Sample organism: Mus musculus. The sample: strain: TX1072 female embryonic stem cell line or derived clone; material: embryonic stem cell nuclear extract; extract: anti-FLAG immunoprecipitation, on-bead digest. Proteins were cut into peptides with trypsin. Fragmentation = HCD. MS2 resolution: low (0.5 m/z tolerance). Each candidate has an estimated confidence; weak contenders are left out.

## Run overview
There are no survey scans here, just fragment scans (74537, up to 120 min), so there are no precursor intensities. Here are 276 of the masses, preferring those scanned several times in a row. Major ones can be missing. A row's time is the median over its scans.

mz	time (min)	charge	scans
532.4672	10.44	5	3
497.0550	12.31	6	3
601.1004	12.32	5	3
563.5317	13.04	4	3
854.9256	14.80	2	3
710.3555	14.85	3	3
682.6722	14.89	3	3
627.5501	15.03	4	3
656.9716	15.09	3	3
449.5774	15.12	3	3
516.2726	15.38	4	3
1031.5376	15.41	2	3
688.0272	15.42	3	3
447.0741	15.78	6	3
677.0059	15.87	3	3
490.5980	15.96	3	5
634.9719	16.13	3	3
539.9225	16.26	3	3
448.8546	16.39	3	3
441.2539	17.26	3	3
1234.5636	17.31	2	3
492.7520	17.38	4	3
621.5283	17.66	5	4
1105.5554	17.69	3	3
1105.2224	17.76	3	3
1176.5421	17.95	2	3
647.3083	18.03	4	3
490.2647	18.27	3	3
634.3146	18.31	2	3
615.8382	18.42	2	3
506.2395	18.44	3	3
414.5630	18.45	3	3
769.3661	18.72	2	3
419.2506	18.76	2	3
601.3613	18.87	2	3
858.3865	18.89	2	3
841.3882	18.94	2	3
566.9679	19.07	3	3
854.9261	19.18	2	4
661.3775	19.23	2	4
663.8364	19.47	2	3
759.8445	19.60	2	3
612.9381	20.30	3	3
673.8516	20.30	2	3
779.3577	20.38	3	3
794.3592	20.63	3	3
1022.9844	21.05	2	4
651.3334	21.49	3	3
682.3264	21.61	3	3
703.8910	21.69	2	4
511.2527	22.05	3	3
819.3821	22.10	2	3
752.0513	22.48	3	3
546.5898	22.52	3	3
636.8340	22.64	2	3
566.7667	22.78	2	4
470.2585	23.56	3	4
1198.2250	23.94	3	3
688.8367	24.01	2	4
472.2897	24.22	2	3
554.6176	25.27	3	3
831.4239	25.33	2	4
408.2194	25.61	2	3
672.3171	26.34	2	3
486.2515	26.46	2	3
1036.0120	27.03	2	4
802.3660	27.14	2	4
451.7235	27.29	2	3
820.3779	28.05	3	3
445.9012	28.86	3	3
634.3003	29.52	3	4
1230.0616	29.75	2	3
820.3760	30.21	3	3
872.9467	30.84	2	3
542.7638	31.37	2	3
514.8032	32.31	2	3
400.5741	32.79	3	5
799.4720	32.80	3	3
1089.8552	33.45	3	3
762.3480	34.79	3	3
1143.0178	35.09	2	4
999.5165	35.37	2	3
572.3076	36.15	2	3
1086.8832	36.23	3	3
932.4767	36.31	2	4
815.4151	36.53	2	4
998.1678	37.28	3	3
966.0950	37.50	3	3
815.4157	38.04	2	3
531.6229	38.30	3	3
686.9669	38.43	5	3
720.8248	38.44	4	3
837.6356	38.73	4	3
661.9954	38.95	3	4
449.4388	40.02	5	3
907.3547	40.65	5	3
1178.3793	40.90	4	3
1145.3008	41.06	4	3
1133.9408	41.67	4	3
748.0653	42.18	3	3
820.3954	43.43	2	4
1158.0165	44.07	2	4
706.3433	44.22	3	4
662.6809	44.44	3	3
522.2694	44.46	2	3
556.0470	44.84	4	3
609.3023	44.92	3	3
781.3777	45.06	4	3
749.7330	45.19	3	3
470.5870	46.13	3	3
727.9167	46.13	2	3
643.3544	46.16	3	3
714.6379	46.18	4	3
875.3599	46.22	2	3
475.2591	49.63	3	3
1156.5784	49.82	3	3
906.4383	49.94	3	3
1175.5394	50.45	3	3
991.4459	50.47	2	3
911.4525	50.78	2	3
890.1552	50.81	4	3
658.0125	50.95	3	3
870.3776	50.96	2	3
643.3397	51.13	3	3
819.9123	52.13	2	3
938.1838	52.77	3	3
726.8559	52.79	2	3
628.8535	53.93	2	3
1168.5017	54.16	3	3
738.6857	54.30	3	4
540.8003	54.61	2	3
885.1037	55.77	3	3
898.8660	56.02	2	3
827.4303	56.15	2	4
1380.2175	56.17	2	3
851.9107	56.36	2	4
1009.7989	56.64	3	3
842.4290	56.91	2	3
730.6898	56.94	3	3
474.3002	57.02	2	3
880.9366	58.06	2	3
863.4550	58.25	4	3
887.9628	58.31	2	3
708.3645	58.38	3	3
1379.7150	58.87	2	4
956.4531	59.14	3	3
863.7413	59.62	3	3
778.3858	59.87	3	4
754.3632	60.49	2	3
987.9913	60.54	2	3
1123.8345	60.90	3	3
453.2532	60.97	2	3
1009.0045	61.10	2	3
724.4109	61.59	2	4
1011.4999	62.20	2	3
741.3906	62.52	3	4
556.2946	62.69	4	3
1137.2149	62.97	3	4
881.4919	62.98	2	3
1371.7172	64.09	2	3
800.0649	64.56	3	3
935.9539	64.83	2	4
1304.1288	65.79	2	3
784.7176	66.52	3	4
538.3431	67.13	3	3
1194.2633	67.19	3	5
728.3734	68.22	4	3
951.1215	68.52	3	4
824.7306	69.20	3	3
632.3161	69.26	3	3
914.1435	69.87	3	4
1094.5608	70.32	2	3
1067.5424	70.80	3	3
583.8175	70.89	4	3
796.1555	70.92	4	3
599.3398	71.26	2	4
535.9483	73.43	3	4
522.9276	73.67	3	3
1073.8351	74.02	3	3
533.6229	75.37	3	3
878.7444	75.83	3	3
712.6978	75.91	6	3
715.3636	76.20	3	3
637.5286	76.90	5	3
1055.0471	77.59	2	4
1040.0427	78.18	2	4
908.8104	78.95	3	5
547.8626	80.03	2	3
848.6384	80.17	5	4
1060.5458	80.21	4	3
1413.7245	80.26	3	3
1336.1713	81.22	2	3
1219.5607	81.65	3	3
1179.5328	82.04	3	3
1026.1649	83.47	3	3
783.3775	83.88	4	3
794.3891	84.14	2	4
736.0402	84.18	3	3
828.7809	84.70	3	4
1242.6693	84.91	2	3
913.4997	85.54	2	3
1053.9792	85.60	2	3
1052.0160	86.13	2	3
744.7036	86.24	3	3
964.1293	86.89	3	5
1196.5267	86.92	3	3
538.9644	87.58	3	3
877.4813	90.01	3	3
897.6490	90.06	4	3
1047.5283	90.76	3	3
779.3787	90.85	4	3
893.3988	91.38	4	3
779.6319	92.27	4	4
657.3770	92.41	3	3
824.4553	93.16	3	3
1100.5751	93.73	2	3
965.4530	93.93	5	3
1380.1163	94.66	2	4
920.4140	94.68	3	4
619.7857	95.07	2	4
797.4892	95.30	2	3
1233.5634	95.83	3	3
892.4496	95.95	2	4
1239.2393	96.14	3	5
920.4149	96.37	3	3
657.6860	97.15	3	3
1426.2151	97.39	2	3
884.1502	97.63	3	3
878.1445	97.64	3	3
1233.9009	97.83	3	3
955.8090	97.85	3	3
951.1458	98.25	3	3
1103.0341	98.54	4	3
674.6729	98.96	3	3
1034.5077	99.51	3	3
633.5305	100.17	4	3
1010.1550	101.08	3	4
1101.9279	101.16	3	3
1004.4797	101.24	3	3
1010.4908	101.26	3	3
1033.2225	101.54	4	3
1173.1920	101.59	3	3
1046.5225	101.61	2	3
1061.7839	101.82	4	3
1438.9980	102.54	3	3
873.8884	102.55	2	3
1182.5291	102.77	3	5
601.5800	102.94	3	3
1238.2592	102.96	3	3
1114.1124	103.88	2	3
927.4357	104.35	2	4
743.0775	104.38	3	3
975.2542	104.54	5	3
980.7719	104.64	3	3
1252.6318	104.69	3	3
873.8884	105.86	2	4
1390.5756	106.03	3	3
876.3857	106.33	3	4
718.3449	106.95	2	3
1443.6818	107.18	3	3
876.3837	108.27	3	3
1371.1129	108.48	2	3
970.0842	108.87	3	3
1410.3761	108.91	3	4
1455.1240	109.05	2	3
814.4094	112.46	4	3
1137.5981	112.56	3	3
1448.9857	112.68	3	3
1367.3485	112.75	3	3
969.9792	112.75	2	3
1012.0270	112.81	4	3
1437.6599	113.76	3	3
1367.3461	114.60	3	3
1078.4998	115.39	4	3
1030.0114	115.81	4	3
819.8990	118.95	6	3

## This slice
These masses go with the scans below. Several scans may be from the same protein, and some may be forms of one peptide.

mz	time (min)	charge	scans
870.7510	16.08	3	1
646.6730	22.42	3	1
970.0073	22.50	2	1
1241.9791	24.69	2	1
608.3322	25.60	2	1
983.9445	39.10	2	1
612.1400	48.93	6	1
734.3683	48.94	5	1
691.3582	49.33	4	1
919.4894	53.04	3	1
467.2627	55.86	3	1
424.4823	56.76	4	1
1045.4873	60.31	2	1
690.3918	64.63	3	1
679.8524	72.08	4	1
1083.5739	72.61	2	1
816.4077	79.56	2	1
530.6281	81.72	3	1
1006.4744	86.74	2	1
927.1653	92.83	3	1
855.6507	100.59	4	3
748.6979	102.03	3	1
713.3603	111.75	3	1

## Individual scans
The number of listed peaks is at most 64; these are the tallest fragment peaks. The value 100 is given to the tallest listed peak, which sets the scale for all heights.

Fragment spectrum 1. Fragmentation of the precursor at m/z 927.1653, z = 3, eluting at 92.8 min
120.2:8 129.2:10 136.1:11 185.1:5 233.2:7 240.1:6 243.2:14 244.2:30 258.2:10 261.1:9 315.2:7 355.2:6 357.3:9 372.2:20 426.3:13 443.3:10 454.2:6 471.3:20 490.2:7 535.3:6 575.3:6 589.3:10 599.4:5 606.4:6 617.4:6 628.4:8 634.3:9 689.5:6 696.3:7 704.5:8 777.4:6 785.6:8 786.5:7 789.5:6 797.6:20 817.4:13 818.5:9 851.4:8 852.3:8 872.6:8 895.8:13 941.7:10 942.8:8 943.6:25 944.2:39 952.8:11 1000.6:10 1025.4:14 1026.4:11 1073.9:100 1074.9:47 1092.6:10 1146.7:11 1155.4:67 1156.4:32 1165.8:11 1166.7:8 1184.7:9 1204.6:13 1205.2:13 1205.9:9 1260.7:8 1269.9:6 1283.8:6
Candidates, best first:
1. GGQEVYPYPSPLHAVALQSPLFALPK - 0.99
Protein: Dapper homolog 2 (Dact2, Q7TN08)
Peak labels:
ion	m/z
imm F	120.2
y1-H2O+	129.2
imm Y	136.1
b3+	243.2
y2+	244.2
b4-NH3+	355.2
y3+	357.3
b4+	372.2
a5+	443.3
b5-NH3+	454.2
b5+	471.3
y5+	575.3
a6+	606.4
b6-NH3+	617.4
b6+	634.3
b13-H2O++	704.5
y7+	785.6
b15-H2O++	789.5
y16++	851.4
y8+	872.6
y18++	943.6
y9+	1000.6
y19++	1025.4
y20++	1073.9
y21++	1155.4
y11+	1184.7
y22++	1204.6
y12+	1283.8

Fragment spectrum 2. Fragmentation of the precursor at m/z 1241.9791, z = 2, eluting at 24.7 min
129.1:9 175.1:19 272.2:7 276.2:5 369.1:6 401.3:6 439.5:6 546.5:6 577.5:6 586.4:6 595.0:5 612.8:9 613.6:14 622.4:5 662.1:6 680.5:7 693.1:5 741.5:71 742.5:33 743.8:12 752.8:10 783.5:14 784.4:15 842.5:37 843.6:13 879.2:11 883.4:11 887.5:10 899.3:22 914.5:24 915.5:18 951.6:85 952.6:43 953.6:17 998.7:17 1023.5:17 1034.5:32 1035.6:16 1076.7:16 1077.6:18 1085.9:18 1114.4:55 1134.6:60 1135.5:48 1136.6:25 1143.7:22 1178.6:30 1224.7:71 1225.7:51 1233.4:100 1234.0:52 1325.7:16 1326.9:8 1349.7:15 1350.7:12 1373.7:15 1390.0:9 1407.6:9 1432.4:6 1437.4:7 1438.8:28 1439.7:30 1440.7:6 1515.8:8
Candidates, best first: unknown

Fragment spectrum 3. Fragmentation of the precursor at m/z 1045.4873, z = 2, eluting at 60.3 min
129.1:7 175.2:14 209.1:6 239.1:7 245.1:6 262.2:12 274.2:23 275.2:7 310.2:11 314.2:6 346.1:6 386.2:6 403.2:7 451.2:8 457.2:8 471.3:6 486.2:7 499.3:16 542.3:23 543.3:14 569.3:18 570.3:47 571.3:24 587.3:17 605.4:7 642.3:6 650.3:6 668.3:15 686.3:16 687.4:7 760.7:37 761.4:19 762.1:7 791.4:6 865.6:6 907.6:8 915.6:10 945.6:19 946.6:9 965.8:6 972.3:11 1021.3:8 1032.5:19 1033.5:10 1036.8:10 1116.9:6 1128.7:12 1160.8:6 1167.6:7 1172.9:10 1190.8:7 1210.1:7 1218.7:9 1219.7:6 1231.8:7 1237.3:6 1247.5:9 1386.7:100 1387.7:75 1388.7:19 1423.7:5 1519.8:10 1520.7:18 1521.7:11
Candidates, best first:
1. SADETTVPAWSPQLTEDSR - 0.99
Protein: Dapper homolog 2 (Dact2, Q7TN08)
Peak labels:
ion	m/z
y1+	175.2
y2+	262.2
b3+	274.2
b4+	403.2
b5-H2O+	486.2
b6-H2O+	587.3
b6+	605.4
b7-H2O+	686.3
y8+	945.6
y8+ 13C	946.6
y9+	1032.5
y9+ 13C	1033.5
p-H2O++	1036.8
y10+	1218.7
y10+ 13C	1219.7
y12+	1386.7
y12+ 13C	1387.7

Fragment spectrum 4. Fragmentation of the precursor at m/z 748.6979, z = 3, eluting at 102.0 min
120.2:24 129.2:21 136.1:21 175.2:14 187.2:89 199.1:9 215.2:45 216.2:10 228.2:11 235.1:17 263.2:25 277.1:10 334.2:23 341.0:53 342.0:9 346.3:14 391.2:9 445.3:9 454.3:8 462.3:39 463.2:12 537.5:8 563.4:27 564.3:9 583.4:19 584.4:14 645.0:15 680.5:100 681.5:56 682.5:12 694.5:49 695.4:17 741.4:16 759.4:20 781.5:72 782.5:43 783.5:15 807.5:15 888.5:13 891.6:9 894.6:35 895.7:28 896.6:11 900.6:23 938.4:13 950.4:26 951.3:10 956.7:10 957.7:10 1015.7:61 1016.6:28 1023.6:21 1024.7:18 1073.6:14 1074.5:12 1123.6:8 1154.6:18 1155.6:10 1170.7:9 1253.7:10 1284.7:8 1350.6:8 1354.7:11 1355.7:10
Candidates, best first:
1. TIMVDDSKTVTDMLMTICAR - 0.99
Protein: Talin-1 (Tln1, P26039)
Peak labels:
ion	m/z
y1+	175.2
a2+	187.2
b2+	215.2
y2-H2O+	228.2
b3+	346.3
b4+	445.3
y4+	462.3
y4+ 13C	463.2
y5+	563.4
y5+ 13C	564.3
b12-H2O++	645.0
y6+	694.5
y6+ 13C	695.4
y7+	807.5
y16++	900.6
y8+	938.4
y17++	950.4
y18++	1015.7
y10+	1154.6
y10+ 13C	1155.6
y11+	1253.7
y12+	1354.7
y12+ 13C	1355.7

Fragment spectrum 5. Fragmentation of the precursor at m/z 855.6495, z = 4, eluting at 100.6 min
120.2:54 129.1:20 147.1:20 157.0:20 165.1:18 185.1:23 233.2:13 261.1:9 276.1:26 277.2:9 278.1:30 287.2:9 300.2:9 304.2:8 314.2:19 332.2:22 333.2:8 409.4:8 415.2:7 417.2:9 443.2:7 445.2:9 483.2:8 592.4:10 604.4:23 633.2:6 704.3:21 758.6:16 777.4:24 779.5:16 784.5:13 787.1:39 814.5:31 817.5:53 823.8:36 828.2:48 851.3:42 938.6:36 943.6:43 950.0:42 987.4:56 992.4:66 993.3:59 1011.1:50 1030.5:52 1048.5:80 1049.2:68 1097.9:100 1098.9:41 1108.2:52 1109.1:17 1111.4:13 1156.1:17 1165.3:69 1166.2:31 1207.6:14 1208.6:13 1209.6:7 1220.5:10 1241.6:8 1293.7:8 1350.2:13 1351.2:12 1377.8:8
Candidates, best first: unknown

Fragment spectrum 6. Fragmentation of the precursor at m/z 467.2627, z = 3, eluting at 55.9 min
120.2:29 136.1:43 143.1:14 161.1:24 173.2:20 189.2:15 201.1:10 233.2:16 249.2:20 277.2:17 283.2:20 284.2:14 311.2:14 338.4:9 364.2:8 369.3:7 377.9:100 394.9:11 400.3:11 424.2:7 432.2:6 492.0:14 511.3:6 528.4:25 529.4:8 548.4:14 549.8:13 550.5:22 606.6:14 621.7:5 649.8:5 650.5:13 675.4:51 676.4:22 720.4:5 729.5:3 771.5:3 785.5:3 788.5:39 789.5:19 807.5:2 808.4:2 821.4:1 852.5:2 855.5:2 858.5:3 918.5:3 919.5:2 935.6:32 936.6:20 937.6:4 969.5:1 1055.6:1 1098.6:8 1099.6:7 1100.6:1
Candidates, best first:
1. TSLYFLFQRPK - 0.99
Protein: Armadillo repeat containing, X-linked 4 (Armcx4, E9PWM3)
Peak labels:
ion	m/z
imm F	120.2
imm Y	136.1
a2+	161.1
b2+	189.2
b4++	233.2
y5++	338.4
y6++	394.9
y3+	400.3
b8-H2O++	492.0
y4-NH3+	511.3
y4+	528.4
y4+ 13C	529.4
y8++	549.8
y9++	606.6
y10++	649.8
y5+	675.4
y5+ 13C	676.4
y6-NH3+	771.5
y6+	788.5
y6+ 13C	789.5
y7-NH3+	918.5
y7-NH3+ 13C	919.5
y7+	935.6
y7+ 13C	936.6
y8+	1098.6
y8+ 13C	1099.6

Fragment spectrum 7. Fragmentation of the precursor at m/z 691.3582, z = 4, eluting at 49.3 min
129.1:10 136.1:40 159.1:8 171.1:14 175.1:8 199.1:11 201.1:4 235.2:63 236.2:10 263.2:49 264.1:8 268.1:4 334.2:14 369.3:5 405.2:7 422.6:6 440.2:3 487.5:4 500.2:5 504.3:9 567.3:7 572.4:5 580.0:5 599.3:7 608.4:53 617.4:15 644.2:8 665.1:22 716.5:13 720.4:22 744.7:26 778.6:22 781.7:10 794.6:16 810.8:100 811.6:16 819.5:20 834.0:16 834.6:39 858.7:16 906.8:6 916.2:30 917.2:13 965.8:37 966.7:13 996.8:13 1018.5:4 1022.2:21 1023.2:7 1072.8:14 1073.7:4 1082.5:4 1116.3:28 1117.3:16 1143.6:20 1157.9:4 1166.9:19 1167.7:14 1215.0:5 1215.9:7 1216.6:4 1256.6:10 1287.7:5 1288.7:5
Candidates, best first:
1. VYAPTSTLVDQHYANEEKVLVTER - 0.99
Protein: Desmoglein-2 (Dsg2, O55111)
Peak labels:
ion	m/z
imm Y	136.1
y1+	175.1
a2+	235.2
b2+	263.2
b3+	334.2
y3+	405.2
y4+	504.3
y5-H2O+	599.3
y5+	617.4
y16+++ or y11++	644.2
y6+	716.5
b7+	720.4
y19+++	744.7
y13++	794.6
y21+++	810.8
y14++	858.7
y15++	916.2
y16++	965.8
y17++	1022.2
y18++	1072.8
y19++	1116.3
y20++	1166.9
y21++	1215.0
y10+	1216.6
y11+	1287.7
y11+ 13C	1288.7

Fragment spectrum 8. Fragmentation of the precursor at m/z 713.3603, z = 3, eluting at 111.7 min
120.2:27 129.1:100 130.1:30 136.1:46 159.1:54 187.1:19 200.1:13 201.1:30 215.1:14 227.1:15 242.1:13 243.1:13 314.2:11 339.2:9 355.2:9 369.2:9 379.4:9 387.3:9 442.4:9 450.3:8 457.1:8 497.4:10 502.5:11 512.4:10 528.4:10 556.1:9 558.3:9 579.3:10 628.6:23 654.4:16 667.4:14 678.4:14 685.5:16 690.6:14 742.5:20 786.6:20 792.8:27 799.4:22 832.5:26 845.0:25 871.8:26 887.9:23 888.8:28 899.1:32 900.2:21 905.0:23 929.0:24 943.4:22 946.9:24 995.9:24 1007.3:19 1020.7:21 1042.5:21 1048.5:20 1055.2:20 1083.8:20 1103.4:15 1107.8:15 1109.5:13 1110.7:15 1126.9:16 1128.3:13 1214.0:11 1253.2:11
Candidates, best first: unknown

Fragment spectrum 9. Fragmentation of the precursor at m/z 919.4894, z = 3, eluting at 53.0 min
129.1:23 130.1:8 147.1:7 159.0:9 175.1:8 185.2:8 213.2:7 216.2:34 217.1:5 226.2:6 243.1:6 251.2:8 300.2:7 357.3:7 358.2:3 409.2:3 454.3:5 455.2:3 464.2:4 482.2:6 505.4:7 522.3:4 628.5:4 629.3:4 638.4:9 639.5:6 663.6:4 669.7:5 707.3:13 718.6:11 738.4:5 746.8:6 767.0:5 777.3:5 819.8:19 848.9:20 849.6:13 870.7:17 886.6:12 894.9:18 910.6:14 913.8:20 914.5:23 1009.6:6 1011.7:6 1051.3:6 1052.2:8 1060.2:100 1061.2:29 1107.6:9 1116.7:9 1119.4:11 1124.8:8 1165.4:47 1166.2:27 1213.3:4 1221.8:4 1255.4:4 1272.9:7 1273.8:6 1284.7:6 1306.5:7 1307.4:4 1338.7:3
Candidates, best first:
1. VISKPLPGPTEPSDTLDSIRGFSNTK - 0.99
Protein: Smoothelin (Smtn, Q921U8)
Peak labels:
ion	m/z
y1-H2O+	129.1
y1+	147.1
a2+	185.2
b2+	213.2
b3+	300.2
y9++	505.4
b6+	638.4
y20+++	707.3
y13-H2O++ or b7-NH3+	718.6
y15++ or y23+++	819.8
y24+++	848.9
y25+++	886.6
p-H2O+++	913.8
y9+	1009.6
y19++	1011.7
y20++	1060.2
y10-NH3+ or y21-H2O++	1107.6
y21++	1116.7
b11+	1119.4
y10+	1124.8
y22++	1165.4
b24++	1255.4
y24++	1272.9
y12+	1338.7

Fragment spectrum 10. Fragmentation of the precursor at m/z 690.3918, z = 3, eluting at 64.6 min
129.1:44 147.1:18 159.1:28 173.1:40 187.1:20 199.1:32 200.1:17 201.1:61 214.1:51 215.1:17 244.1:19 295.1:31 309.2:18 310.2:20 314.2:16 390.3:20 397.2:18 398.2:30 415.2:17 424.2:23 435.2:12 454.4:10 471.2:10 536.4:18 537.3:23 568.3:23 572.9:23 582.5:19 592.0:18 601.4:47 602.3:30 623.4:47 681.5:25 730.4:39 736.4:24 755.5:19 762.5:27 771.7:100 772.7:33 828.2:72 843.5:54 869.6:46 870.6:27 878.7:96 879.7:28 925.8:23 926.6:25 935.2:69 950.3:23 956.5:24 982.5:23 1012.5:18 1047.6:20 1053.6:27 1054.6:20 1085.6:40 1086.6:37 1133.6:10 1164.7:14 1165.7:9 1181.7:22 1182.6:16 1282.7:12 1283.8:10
Candidates, best first:
1. AELTLGLRAPPTLLSTSSGGK - 0.99
Protein: Smoothelin (Smtn, Q921U8)
Peak labels:
ion	m/z
y1-H2O+	129.1
y1+	147.1
a2+	173.1
y2-NH3+	187.1
b2+	201.1
y3-NH3+	244.1
b3+	314.2
b4-H2O+	397.2
b4+	415.2
y5+	435.2
y6+	536.4
y12++	572.9
y7+	623.4
y8+	736.4
y16-H2O++	762.5
y16++	771.7
y17++	828.2
y18++	878.7
y19++	935.2
y10+	950.3
y11+	1047.6

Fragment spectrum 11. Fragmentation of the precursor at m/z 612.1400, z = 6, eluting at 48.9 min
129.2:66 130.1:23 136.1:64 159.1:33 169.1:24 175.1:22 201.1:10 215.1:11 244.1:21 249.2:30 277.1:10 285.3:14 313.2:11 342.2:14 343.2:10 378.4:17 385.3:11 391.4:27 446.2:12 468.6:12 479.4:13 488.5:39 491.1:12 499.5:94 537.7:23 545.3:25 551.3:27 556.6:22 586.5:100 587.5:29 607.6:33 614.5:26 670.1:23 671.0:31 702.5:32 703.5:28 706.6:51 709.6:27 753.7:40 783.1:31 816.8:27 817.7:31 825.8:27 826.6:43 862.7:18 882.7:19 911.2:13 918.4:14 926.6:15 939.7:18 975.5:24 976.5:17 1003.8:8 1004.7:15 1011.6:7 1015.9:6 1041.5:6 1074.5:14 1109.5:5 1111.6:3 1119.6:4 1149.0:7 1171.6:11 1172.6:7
Candidates, best first:
1. LKDMELAHRELLNSLGGESSGGTTPVGSFHTEAAR - 0.99
Protein: Rho guanine nucleotide exchange factor 11 (Arhgef11, Q68FM7)
Peak labels:
ion	m/z
y3++	159.1
y1+	175.1
y4+	446.2
y9++ or b4+	488.5
y10++	537.7
y11++	586.5
y22+++	702.5
b15++	882.7
b16++ or y27+++	911.2
y8+	918.4
b17++	939.7
y9+	975.5
y9+ 13C	976.5
b30+++	1041.5
y10+	1074.5
b21++	1119.6
y11+	1171.6
y11+ 13C	1172.6

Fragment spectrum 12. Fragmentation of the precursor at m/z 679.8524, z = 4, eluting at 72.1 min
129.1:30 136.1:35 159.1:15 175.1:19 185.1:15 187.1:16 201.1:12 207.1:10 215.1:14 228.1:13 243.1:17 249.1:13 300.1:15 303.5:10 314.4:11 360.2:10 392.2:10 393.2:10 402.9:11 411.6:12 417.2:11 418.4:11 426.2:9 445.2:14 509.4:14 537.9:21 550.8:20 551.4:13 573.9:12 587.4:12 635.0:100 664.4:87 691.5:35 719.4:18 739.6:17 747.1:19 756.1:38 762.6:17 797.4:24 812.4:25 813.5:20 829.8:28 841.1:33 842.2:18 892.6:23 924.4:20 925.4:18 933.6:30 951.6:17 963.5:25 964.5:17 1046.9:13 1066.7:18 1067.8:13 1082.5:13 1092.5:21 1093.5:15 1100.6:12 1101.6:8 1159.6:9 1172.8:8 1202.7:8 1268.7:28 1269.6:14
Candidates, best first:
1. AGTDAAHLLGQGIEIPAHALDPTYQR selected as M+1 - 0.99
Protein: Dapper homolog 2 (Dact2, Q7TN08)
Peak labels:
ion	m/z
b2+	129.1
imm Y	136.1
y1+	175.1
y9++	550.8
y11++	635.0
y5+	664.4
y12++	691.5
b8-H2O+	719.4
y13++	756.1
y14++	812.4
y23+++	829.8
y15++	841.1
y7+	892.6
y17++	933.6
y8+	963.5
y8+ 13C	964.5
y19++	1046.9
b12+	1092.5
b12+ 13C	1093.5
y9+	1100.6
y9+ 13C	1101.6
y11+	1268.7
y11+ 13C	1269.6

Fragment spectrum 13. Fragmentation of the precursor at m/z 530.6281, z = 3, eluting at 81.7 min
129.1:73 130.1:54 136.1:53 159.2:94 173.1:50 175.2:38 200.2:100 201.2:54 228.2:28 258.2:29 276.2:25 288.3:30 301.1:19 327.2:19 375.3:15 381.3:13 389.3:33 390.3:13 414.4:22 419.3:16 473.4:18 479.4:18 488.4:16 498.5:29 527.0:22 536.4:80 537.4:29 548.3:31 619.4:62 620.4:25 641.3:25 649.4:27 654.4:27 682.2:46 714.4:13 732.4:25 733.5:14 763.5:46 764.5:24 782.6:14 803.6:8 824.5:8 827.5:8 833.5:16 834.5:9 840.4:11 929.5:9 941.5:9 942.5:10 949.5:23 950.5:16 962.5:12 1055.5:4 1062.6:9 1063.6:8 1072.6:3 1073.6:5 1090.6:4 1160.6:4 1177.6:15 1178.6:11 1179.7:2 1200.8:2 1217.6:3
Candidates, best first:
1. NLGKDIWNIFLEK - 0.99
Protein: Rho guanine nucleotide exchange factor 11 (Arhgef11, Q68FM7)
Peak labels:
ion	m/z
y1-H2O+	129.1
imm W	159.2
a2+	200.2
b2+	228.2
y2-H2O+	258.2
y2+	276.2
y3+	389.3
b7++	414.4
y4+	536.4
y4+ 13C	537.4
b6+	641.3
y5+	649.4
y11++	682.2
y6+	763.5
y6+ 13C	764.5
b7+	827.5
b8+	941.5
y7+	949.5
y7+ 13C	950.5
y8+	1062.6
y9-NH3+	1160.6
y9+	1177.6
y9+ 13C	1178.6

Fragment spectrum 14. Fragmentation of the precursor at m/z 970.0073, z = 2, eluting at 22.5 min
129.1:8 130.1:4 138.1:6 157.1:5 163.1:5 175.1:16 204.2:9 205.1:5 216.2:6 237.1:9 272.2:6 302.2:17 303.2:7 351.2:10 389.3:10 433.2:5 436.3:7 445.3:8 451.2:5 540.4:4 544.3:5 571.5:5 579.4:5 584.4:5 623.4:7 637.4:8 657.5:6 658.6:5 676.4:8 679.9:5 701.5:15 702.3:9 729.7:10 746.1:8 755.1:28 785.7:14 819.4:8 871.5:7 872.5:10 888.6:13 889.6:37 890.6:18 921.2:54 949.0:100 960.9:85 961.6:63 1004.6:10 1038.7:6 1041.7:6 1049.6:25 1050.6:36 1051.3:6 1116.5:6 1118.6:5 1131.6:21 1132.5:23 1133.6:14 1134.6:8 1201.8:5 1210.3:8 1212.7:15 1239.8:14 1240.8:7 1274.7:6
Candidates, best first:
1. TTFTIEIKDGRGQASTGR selected as M+1 - 0.90
Protein: Smoothelin (Smtn, Q921U8)
Peak labels:
ion	m/z
y1-H2O+	157.1
y1+ or a2+	175.1
b4-H2O+	433.2
y9++	445.3
b4+	451.2
y7+	676.4
y9-H2O+	871.5
y9-NH3+	872.5
y9+	889.6
y9+ 13C	890.6
p-H2O++	960.9
y10+	1004.6
b9+	1049.6
y11+	1132.5
y11+ 13C	1133.6

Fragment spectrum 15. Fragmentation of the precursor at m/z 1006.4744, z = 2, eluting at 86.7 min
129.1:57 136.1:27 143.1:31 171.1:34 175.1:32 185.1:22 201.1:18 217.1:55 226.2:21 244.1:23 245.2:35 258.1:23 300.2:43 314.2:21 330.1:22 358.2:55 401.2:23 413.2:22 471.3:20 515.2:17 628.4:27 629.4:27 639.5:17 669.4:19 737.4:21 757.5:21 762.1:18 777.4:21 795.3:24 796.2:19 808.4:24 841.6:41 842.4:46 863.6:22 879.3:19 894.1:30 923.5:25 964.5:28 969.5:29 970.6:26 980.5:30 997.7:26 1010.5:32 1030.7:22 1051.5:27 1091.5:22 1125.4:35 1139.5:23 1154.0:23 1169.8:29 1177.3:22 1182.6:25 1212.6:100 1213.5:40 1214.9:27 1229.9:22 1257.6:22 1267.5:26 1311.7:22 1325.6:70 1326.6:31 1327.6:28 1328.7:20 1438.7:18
Candidates, best first:
1. SEIPFLISDSQGFSCPER - 0.99
Protein: Desmoglein-2 (Dsg2, O55111)
Peak labels:
ion	m/z
y1+	175.1
b2+	217.1
b3+	330.1
y3+	401.2
b6-H2O+	669.4
y7-H2O+	777.4
y7+	795.3
y8+	923.5
p-H2O++	997.7
y9+	1010.5
y10+	1125.4
y11+	1212.6
y11+ 13C	1213.5
b12-NH3+	1257.6
y12+	1325.6
y12+ 13C	1326.6
y13+	1438.7

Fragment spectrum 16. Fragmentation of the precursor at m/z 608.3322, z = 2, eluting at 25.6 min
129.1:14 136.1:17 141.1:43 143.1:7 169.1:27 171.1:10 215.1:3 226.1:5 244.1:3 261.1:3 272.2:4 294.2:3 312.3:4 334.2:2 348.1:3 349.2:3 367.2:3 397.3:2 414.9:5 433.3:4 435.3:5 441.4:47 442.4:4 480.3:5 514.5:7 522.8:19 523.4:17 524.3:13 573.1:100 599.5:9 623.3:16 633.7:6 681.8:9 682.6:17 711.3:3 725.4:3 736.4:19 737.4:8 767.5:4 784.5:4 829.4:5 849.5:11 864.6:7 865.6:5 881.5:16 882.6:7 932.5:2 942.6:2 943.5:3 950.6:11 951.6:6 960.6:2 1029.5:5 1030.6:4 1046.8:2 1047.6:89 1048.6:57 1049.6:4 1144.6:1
Compared with scan 10, this peptide measures about 853.50 Da lighter. The peaks in common include that scan's y5+, y7+, y8+, y10+, y11+ and y12++.
Candidates, best first:
1. APPTLLSTSSGGK - 0.99
Protein: Smoothelin (Smtn, Q921U8)
Peak labels:
ion	m/z
y1-H2O+	129.1
a2+	141.1
b2+	169.1
y3-NH3+	244.1
y3+	261.1
y7++	312.3
y4+	348.1
b4+	367.2
y5+	435.3
b5+	480.3
y12++	573.1
p-H2O++	599.5
y7+	623.3
y8+	736.4
y8+ 13C	737.4
y9+	849.5
y10-H2O+	932.5
y10+	950.6
y10+ 13C	951.6
y11-H2O+	1029.5
y11+	1047.6
y11+ 13C	1048.6
y12+	1144.6

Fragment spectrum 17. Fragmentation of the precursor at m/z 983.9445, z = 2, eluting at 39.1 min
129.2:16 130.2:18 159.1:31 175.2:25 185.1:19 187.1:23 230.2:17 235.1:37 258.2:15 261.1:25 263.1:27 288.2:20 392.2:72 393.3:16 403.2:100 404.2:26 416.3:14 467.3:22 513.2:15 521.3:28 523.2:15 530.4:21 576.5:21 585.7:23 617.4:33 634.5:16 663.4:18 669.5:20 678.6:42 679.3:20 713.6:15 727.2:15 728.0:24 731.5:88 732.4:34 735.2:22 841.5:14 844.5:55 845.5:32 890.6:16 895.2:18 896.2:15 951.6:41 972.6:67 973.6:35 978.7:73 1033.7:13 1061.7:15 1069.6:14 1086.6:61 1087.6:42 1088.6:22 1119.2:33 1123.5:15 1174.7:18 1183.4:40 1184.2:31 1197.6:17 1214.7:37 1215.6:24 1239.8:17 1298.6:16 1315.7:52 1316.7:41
Candidates, best first:
1. MMEMETQNQINSNQLR - 0.99
Protein: Ecotropic viral integration site 5 protein (Evi5, P97366)
Peak labels:
ion	m/z
y1+	175.2
a2+	235.1
b2+	263.1
y2+	288.2
b3+	392.2
b3+ 13C	393.3
y3+	416.3
y4-NH3+	513.2
b4+	523.2
y4+	530.4
y5+	617.4
y6+	731.5
y6+ 13C	732.4
b6-H2O+	735.2
y7+	844.5
y7+ 13C	845.5
y8+	972.6
y8+ 13C	973.6
y9-NH3+	1069.6
y9+	1086.6
y9+ 13C	1087.6
b9+	1123.5
y10-NH3+	1197.6
y10+	1214.7
y10+ 13C	1215.6
y11+	1315.7
y11+ 13C	1316.7

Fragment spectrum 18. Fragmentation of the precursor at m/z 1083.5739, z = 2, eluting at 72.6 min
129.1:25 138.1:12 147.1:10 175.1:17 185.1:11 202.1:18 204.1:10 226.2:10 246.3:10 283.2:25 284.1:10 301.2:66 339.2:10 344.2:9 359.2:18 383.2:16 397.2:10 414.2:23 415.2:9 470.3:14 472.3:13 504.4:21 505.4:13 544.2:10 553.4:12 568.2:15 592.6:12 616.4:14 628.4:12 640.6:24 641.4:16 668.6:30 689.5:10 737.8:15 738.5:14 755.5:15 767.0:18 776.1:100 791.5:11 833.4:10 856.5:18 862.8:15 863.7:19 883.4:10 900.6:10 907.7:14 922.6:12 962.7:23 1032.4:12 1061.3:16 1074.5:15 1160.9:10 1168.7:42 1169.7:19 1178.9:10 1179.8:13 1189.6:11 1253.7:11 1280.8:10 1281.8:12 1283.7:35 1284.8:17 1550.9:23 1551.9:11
Candidates, best first:
1. NSVLSDPGLDSPQTSPVILAR - 0.99
Protein: Rho guanine nucleotide exchange factor 11 (Arhgef11, Q68FM7)
Peak labels:
ion	m/z
y1+	175.1
b2-NH3+	185.1
b2+	202.1
y2+	246.3
b3-H2O+	283.2
b3+	301.2
y3+	359.2
b4-NH3+	397.2
b4+	414.2
y4+	472.3
y5-H2O+	553.4
b6+	616.4
y6+	668.6
y7-NH3+	738.5
y7+	755.5
y15++	776.1
y8+	856.5
b9+	883.4
p-H2O++	1074.5
y11+	1168.7
y11+ 13C	1169.7
y12+	1283.7
y12+ 13C	1284.8
y15+	1550.9
y15+ 13C	1551.9

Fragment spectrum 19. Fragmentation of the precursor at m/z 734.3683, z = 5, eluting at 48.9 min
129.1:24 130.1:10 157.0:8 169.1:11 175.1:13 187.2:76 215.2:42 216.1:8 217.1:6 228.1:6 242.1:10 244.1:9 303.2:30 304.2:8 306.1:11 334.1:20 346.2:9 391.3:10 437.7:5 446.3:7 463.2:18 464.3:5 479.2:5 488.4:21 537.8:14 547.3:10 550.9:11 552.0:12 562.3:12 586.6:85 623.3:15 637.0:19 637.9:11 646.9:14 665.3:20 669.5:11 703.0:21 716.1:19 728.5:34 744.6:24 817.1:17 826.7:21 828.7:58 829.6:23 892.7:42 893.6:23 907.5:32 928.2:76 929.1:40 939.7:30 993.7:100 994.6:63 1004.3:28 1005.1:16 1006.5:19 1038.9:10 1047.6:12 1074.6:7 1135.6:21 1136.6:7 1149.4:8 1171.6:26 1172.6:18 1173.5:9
The same neutral mass as scan 11, in a different charge state and at about the same time. Shared peaks include that scan's b17++, y1+, y4+, y10+, y10++, y11+ and y11++.
Candidates, best first:
1. LKDMELAHRELLNSLGGESSGGTTPVGSFHTEAAR - 0.90
Protein: Rho guanine nucleotide exchange factor 11 (Arhgef11, Q68FM7)
Peak labels:
ion	m/z
y1-H2O+	157.0
y1+	175.1
y2-H2O+	228.1
b2+	242.1
y4+	446.3
y9-H2O++	479.2
b4+ or y9++	488.4
y10++	537.8
y5+	547.3
y11++	586.6
y12++	637.0
y14++	716.1
y15++	744.6
b17++	939.7
b18++	1004.3
b19++	1047.6
y10+	1074.6
y11+	1171.6
y11+ 13C	1172.6

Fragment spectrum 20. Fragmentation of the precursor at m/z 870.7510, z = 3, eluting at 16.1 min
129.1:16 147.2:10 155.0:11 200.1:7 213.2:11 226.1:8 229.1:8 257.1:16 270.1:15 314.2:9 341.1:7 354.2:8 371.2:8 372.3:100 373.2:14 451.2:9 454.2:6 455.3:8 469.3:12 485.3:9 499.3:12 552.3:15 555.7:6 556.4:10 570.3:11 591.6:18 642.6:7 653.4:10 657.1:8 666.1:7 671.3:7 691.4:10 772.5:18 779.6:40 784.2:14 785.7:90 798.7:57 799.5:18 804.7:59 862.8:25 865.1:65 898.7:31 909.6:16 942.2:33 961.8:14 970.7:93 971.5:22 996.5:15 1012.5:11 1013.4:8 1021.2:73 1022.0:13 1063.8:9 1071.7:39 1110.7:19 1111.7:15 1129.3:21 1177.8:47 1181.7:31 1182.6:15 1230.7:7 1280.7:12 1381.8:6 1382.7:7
Candidates, best first:
1. AGAGPDTTGSAQSQTVANSHSEALPGAK - 0.99
Protein: Armadillo repeat containing, X-linked 4 (Armcx4, E9PWM3)
Peak labels:
ion	m/z
b2+ or y1-H2O+	129.1
y1+	147.2
b3+	200.1
a4+	229.1
b4+	257.1
y4+	372.3
y4+ 13C	373.2
b6-H2O+	451.2
b6+	469.3
y5+	485.3
b7-H2O+	552.3
y11++	555.7
y6+	556.4
b7+	570.3
y12++	591.6
b8-H2O+	653.4
b15-H2O++	657.1
b15++	666.1
b8+	671.3
y14++	691.4
y8+	772.5
y24+++	785.7
y25+++	804.7
y17++	862.8
p-H2O+++	865.1
y18++	898.7
y9+	909.6
y19++	942.2
y20-H2O++	961.8
y20++	970.7
y10+	996.5
y21++	1021.2
b23++	1063.8
y22++	1071.7
y11+	1110.7
y11+ 13C	1111.7
y23++	1129.3
y24++	1177.8
y12+	1181.7
y12+ 13C	1182.6
y13+	1280.7
y14+	1381.8

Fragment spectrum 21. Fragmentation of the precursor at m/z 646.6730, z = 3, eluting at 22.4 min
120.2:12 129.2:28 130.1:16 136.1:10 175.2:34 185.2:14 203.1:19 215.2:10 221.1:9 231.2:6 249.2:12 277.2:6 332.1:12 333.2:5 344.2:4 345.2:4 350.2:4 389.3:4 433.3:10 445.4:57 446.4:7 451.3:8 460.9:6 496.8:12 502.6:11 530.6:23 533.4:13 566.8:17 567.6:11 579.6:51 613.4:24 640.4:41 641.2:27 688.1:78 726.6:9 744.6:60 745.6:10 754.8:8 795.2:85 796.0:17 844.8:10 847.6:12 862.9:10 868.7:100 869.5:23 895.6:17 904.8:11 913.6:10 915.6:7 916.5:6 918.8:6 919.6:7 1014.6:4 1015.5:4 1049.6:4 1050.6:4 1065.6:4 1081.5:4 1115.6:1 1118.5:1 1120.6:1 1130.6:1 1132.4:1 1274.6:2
Candidates, best first:
1. TTFTIEIKDGRGQASTGR - 0.99
Protein: Smoothelin (Smtn, Q921U8)
Peak labels:
ion	m/z
imm F	120.2
y1+	175.2
b2-H2O+	185.2
b2+	203.1
y2-NH3+	215.2
b3-H2O+	332.1
b3+	350.2
b4-H2O+	433.3
y9++	445.4
b4+	451.3
y14+++	496.8
y10++	502.6
y11++	566.8
y16+++	579.6
y17+++	613.4
y13++	688.1
y14++	744.6
y15++	795.2
y16++	868.7
y17++	918.8
b9+	1049.6
y11+	1132.4

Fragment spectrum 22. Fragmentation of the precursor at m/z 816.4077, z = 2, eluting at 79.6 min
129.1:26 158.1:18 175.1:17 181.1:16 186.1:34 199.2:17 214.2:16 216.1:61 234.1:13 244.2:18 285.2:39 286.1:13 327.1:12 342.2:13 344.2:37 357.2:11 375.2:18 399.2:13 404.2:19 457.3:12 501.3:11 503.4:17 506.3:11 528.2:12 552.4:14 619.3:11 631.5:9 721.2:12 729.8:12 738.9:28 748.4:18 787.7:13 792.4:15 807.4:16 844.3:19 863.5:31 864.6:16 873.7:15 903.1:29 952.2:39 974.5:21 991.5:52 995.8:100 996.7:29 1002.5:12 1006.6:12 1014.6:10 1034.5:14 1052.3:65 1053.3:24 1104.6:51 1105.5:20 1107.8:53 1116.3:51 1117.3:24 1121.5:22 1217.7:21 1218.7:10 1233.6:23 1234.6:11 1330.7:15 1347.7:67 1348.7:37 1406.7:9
Candidates, best first:
1. NAVNELQDELMSIR - 0.99
Protein: Ecotropic viral integration site 5 protein (Evi5, P97366)
Peak labels:
ion	m/z
a2+ or y1-NH3+	158.1
y1+	175.1
b2+	186.1
b3+	285.2
y3-H2O+	357.2
y3+	375.2
b4+	399.2
y4+	506.3
b5+	528.2
y5+	619.3
y6+	748.4
p-H2O++	807.4
y7+	863.5
y7+ 13C	864.6
y8-NH3+	974.5
y8+	991.5
y9+	1104.6
y9+ 13C	1105.5
y10+	1233.6
y10+ 13C	1234.6
y11+	1347.7
y11+ 13C	1348.7

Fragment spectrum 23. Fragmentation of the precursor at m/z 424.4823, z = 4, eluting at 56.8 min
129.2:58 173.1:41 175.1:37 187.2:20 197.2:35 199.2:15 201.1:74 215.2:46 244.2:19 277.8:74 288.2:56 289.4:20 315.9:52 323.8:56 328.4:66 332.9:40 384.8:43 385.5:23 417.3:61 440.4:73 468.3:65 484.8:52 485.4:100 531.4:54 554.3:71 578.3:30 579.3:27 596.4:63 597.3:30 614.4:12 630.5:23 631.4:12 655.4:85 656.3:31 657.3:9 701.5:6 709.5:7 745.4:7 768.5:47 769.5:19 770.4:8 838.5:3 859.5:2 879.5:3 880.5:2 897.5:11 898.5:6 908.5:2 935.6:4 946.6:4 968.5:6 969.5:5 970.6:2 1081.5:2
Candidates, best first:
1. ELKDQIAELTHELR - 0.99
Protein: Ecotropic viral integration site 5 protein (Evi5, P97366)
Peak labels:
ion	m/z
y1+	175.1
a2+	215.2
y4++	277.8
y2+	288.2
y8+++	323.8
y5++	328.4
y6++	384.8
y3+	417.3
b4-H2O+	468.3
y8++	484.8
y4+	554.3
b5-H2O+ or y10-H2O++	596.4
b5+	614.4
y5+	655.4
y5+ 13C	656.3
b6-H2O+	709.5
y6+	768.5
y6+ 13C	769.5
y7-H2O+	879.5
y7+	897.5
y7+ 13C	898.5
y8+	968.5
y8+ 13C	969.5
y9+	1081.5

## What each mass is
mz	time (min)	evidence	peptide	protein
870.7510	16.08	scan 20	AGAGPDTTGSAQSQTVANSHSEALPGAK	Armcx4
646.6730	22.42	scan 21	TTFTIEIKDGRGQASTGR	Smtn
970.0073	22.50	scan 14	TTFTIEIKDGRGQASTGR selected as M+1	Smtn
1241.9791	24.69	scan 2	no label	-
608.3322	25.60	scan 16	APPTLLSTSSGGK	Smtn
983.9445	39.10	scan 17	MMEMETQNQINSNQLR	Evi5
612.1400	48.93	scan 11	LKDMELAHRELLNSLGGESSGGTTPVGSFHTEAAR	Arhgef11
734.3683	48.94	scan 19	LKDMELAHRELLNSLGGESSGGTTPVGSFHTEAAR	Arhgef11
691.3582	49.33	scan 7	VYAPTSTLVDQHYANEEKVLVTER	Dsg2
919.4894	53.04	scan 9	VISKPLPGPTEPSDTLDSIRGFSNTK	Smtn
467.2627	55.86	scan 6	TSLYFLFQRPK	Armcx4
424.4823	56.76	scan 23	ELKDQIAELTHELR	Evi5
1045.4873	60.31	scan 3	SADETTVPAWSPQLTEDSR	Dact2
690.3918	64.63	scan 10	AELTLGLRAPPTLLSTSSGGK	Smtn
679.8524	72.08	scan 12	AGTDAAHLLGQGIEIPAHALDPTYQR selected as M+1	Dact2
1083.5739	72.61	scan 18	NSVLSDPGLDSPQTSPVILAR	Arhgef11
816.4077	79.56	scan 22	NAVNELQDELMSIR	Evi5
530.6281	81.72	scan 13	NLGKDIWNIFLEK	Arhgef11
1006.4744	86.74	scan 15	SEIPFLISDSQGFSCPER	Dsg2
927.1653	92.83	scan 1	GGQEVYPYPSPLHAVALQSPLFALPK	Dact2
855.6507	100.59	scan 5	no label	-
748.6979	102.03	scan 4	TIMVDDSKTVTDMLMTICAR	Tln1
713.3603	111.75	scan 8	no label	-

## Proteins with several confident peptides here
- Scans 1, 3 and 12: 3 peptides of Dapper homolog 2 (Dact2, Q7TN08). These scans cover residues 168-186, 224-249 and 255-280 of its 757 residues.
- Scans 6 and 20: 2 peptides of Armadillo repeat containing, X-linked 4 (Armcx4, E9PWM3). These scans cover residues 634-661 and 2317-2327 of its 2356 residues.
- Scans 7 and 15: 2 peptides of Desmoglein-2 (Dsg2, O55111). These scans cover residues 571-588 and 970-993 of its 1122 residues.
- Scans 9, 10, 14, 16 and 21: 4 peptides of Smoothelin (Smtn, Q921U8). These scans cover residues 261-286, 457-474 and 484-504 of its 923 residues.
- Scans 11, 13, 18 and 19: 3 peptides of Rho guanine nucleotide exchange factor 11 (Arhgef11, Q68FM7). These scans cover residues 281-301, 399-411 and 1469-1503 of its 1552 residues.
- Scans 17, 22 and 23: 3 peptides of Ecotropic viral integration site 5 protein (Evi5, P97366). These scans cover residues 557-570, 587-602 and 695-708 of its 809 residues.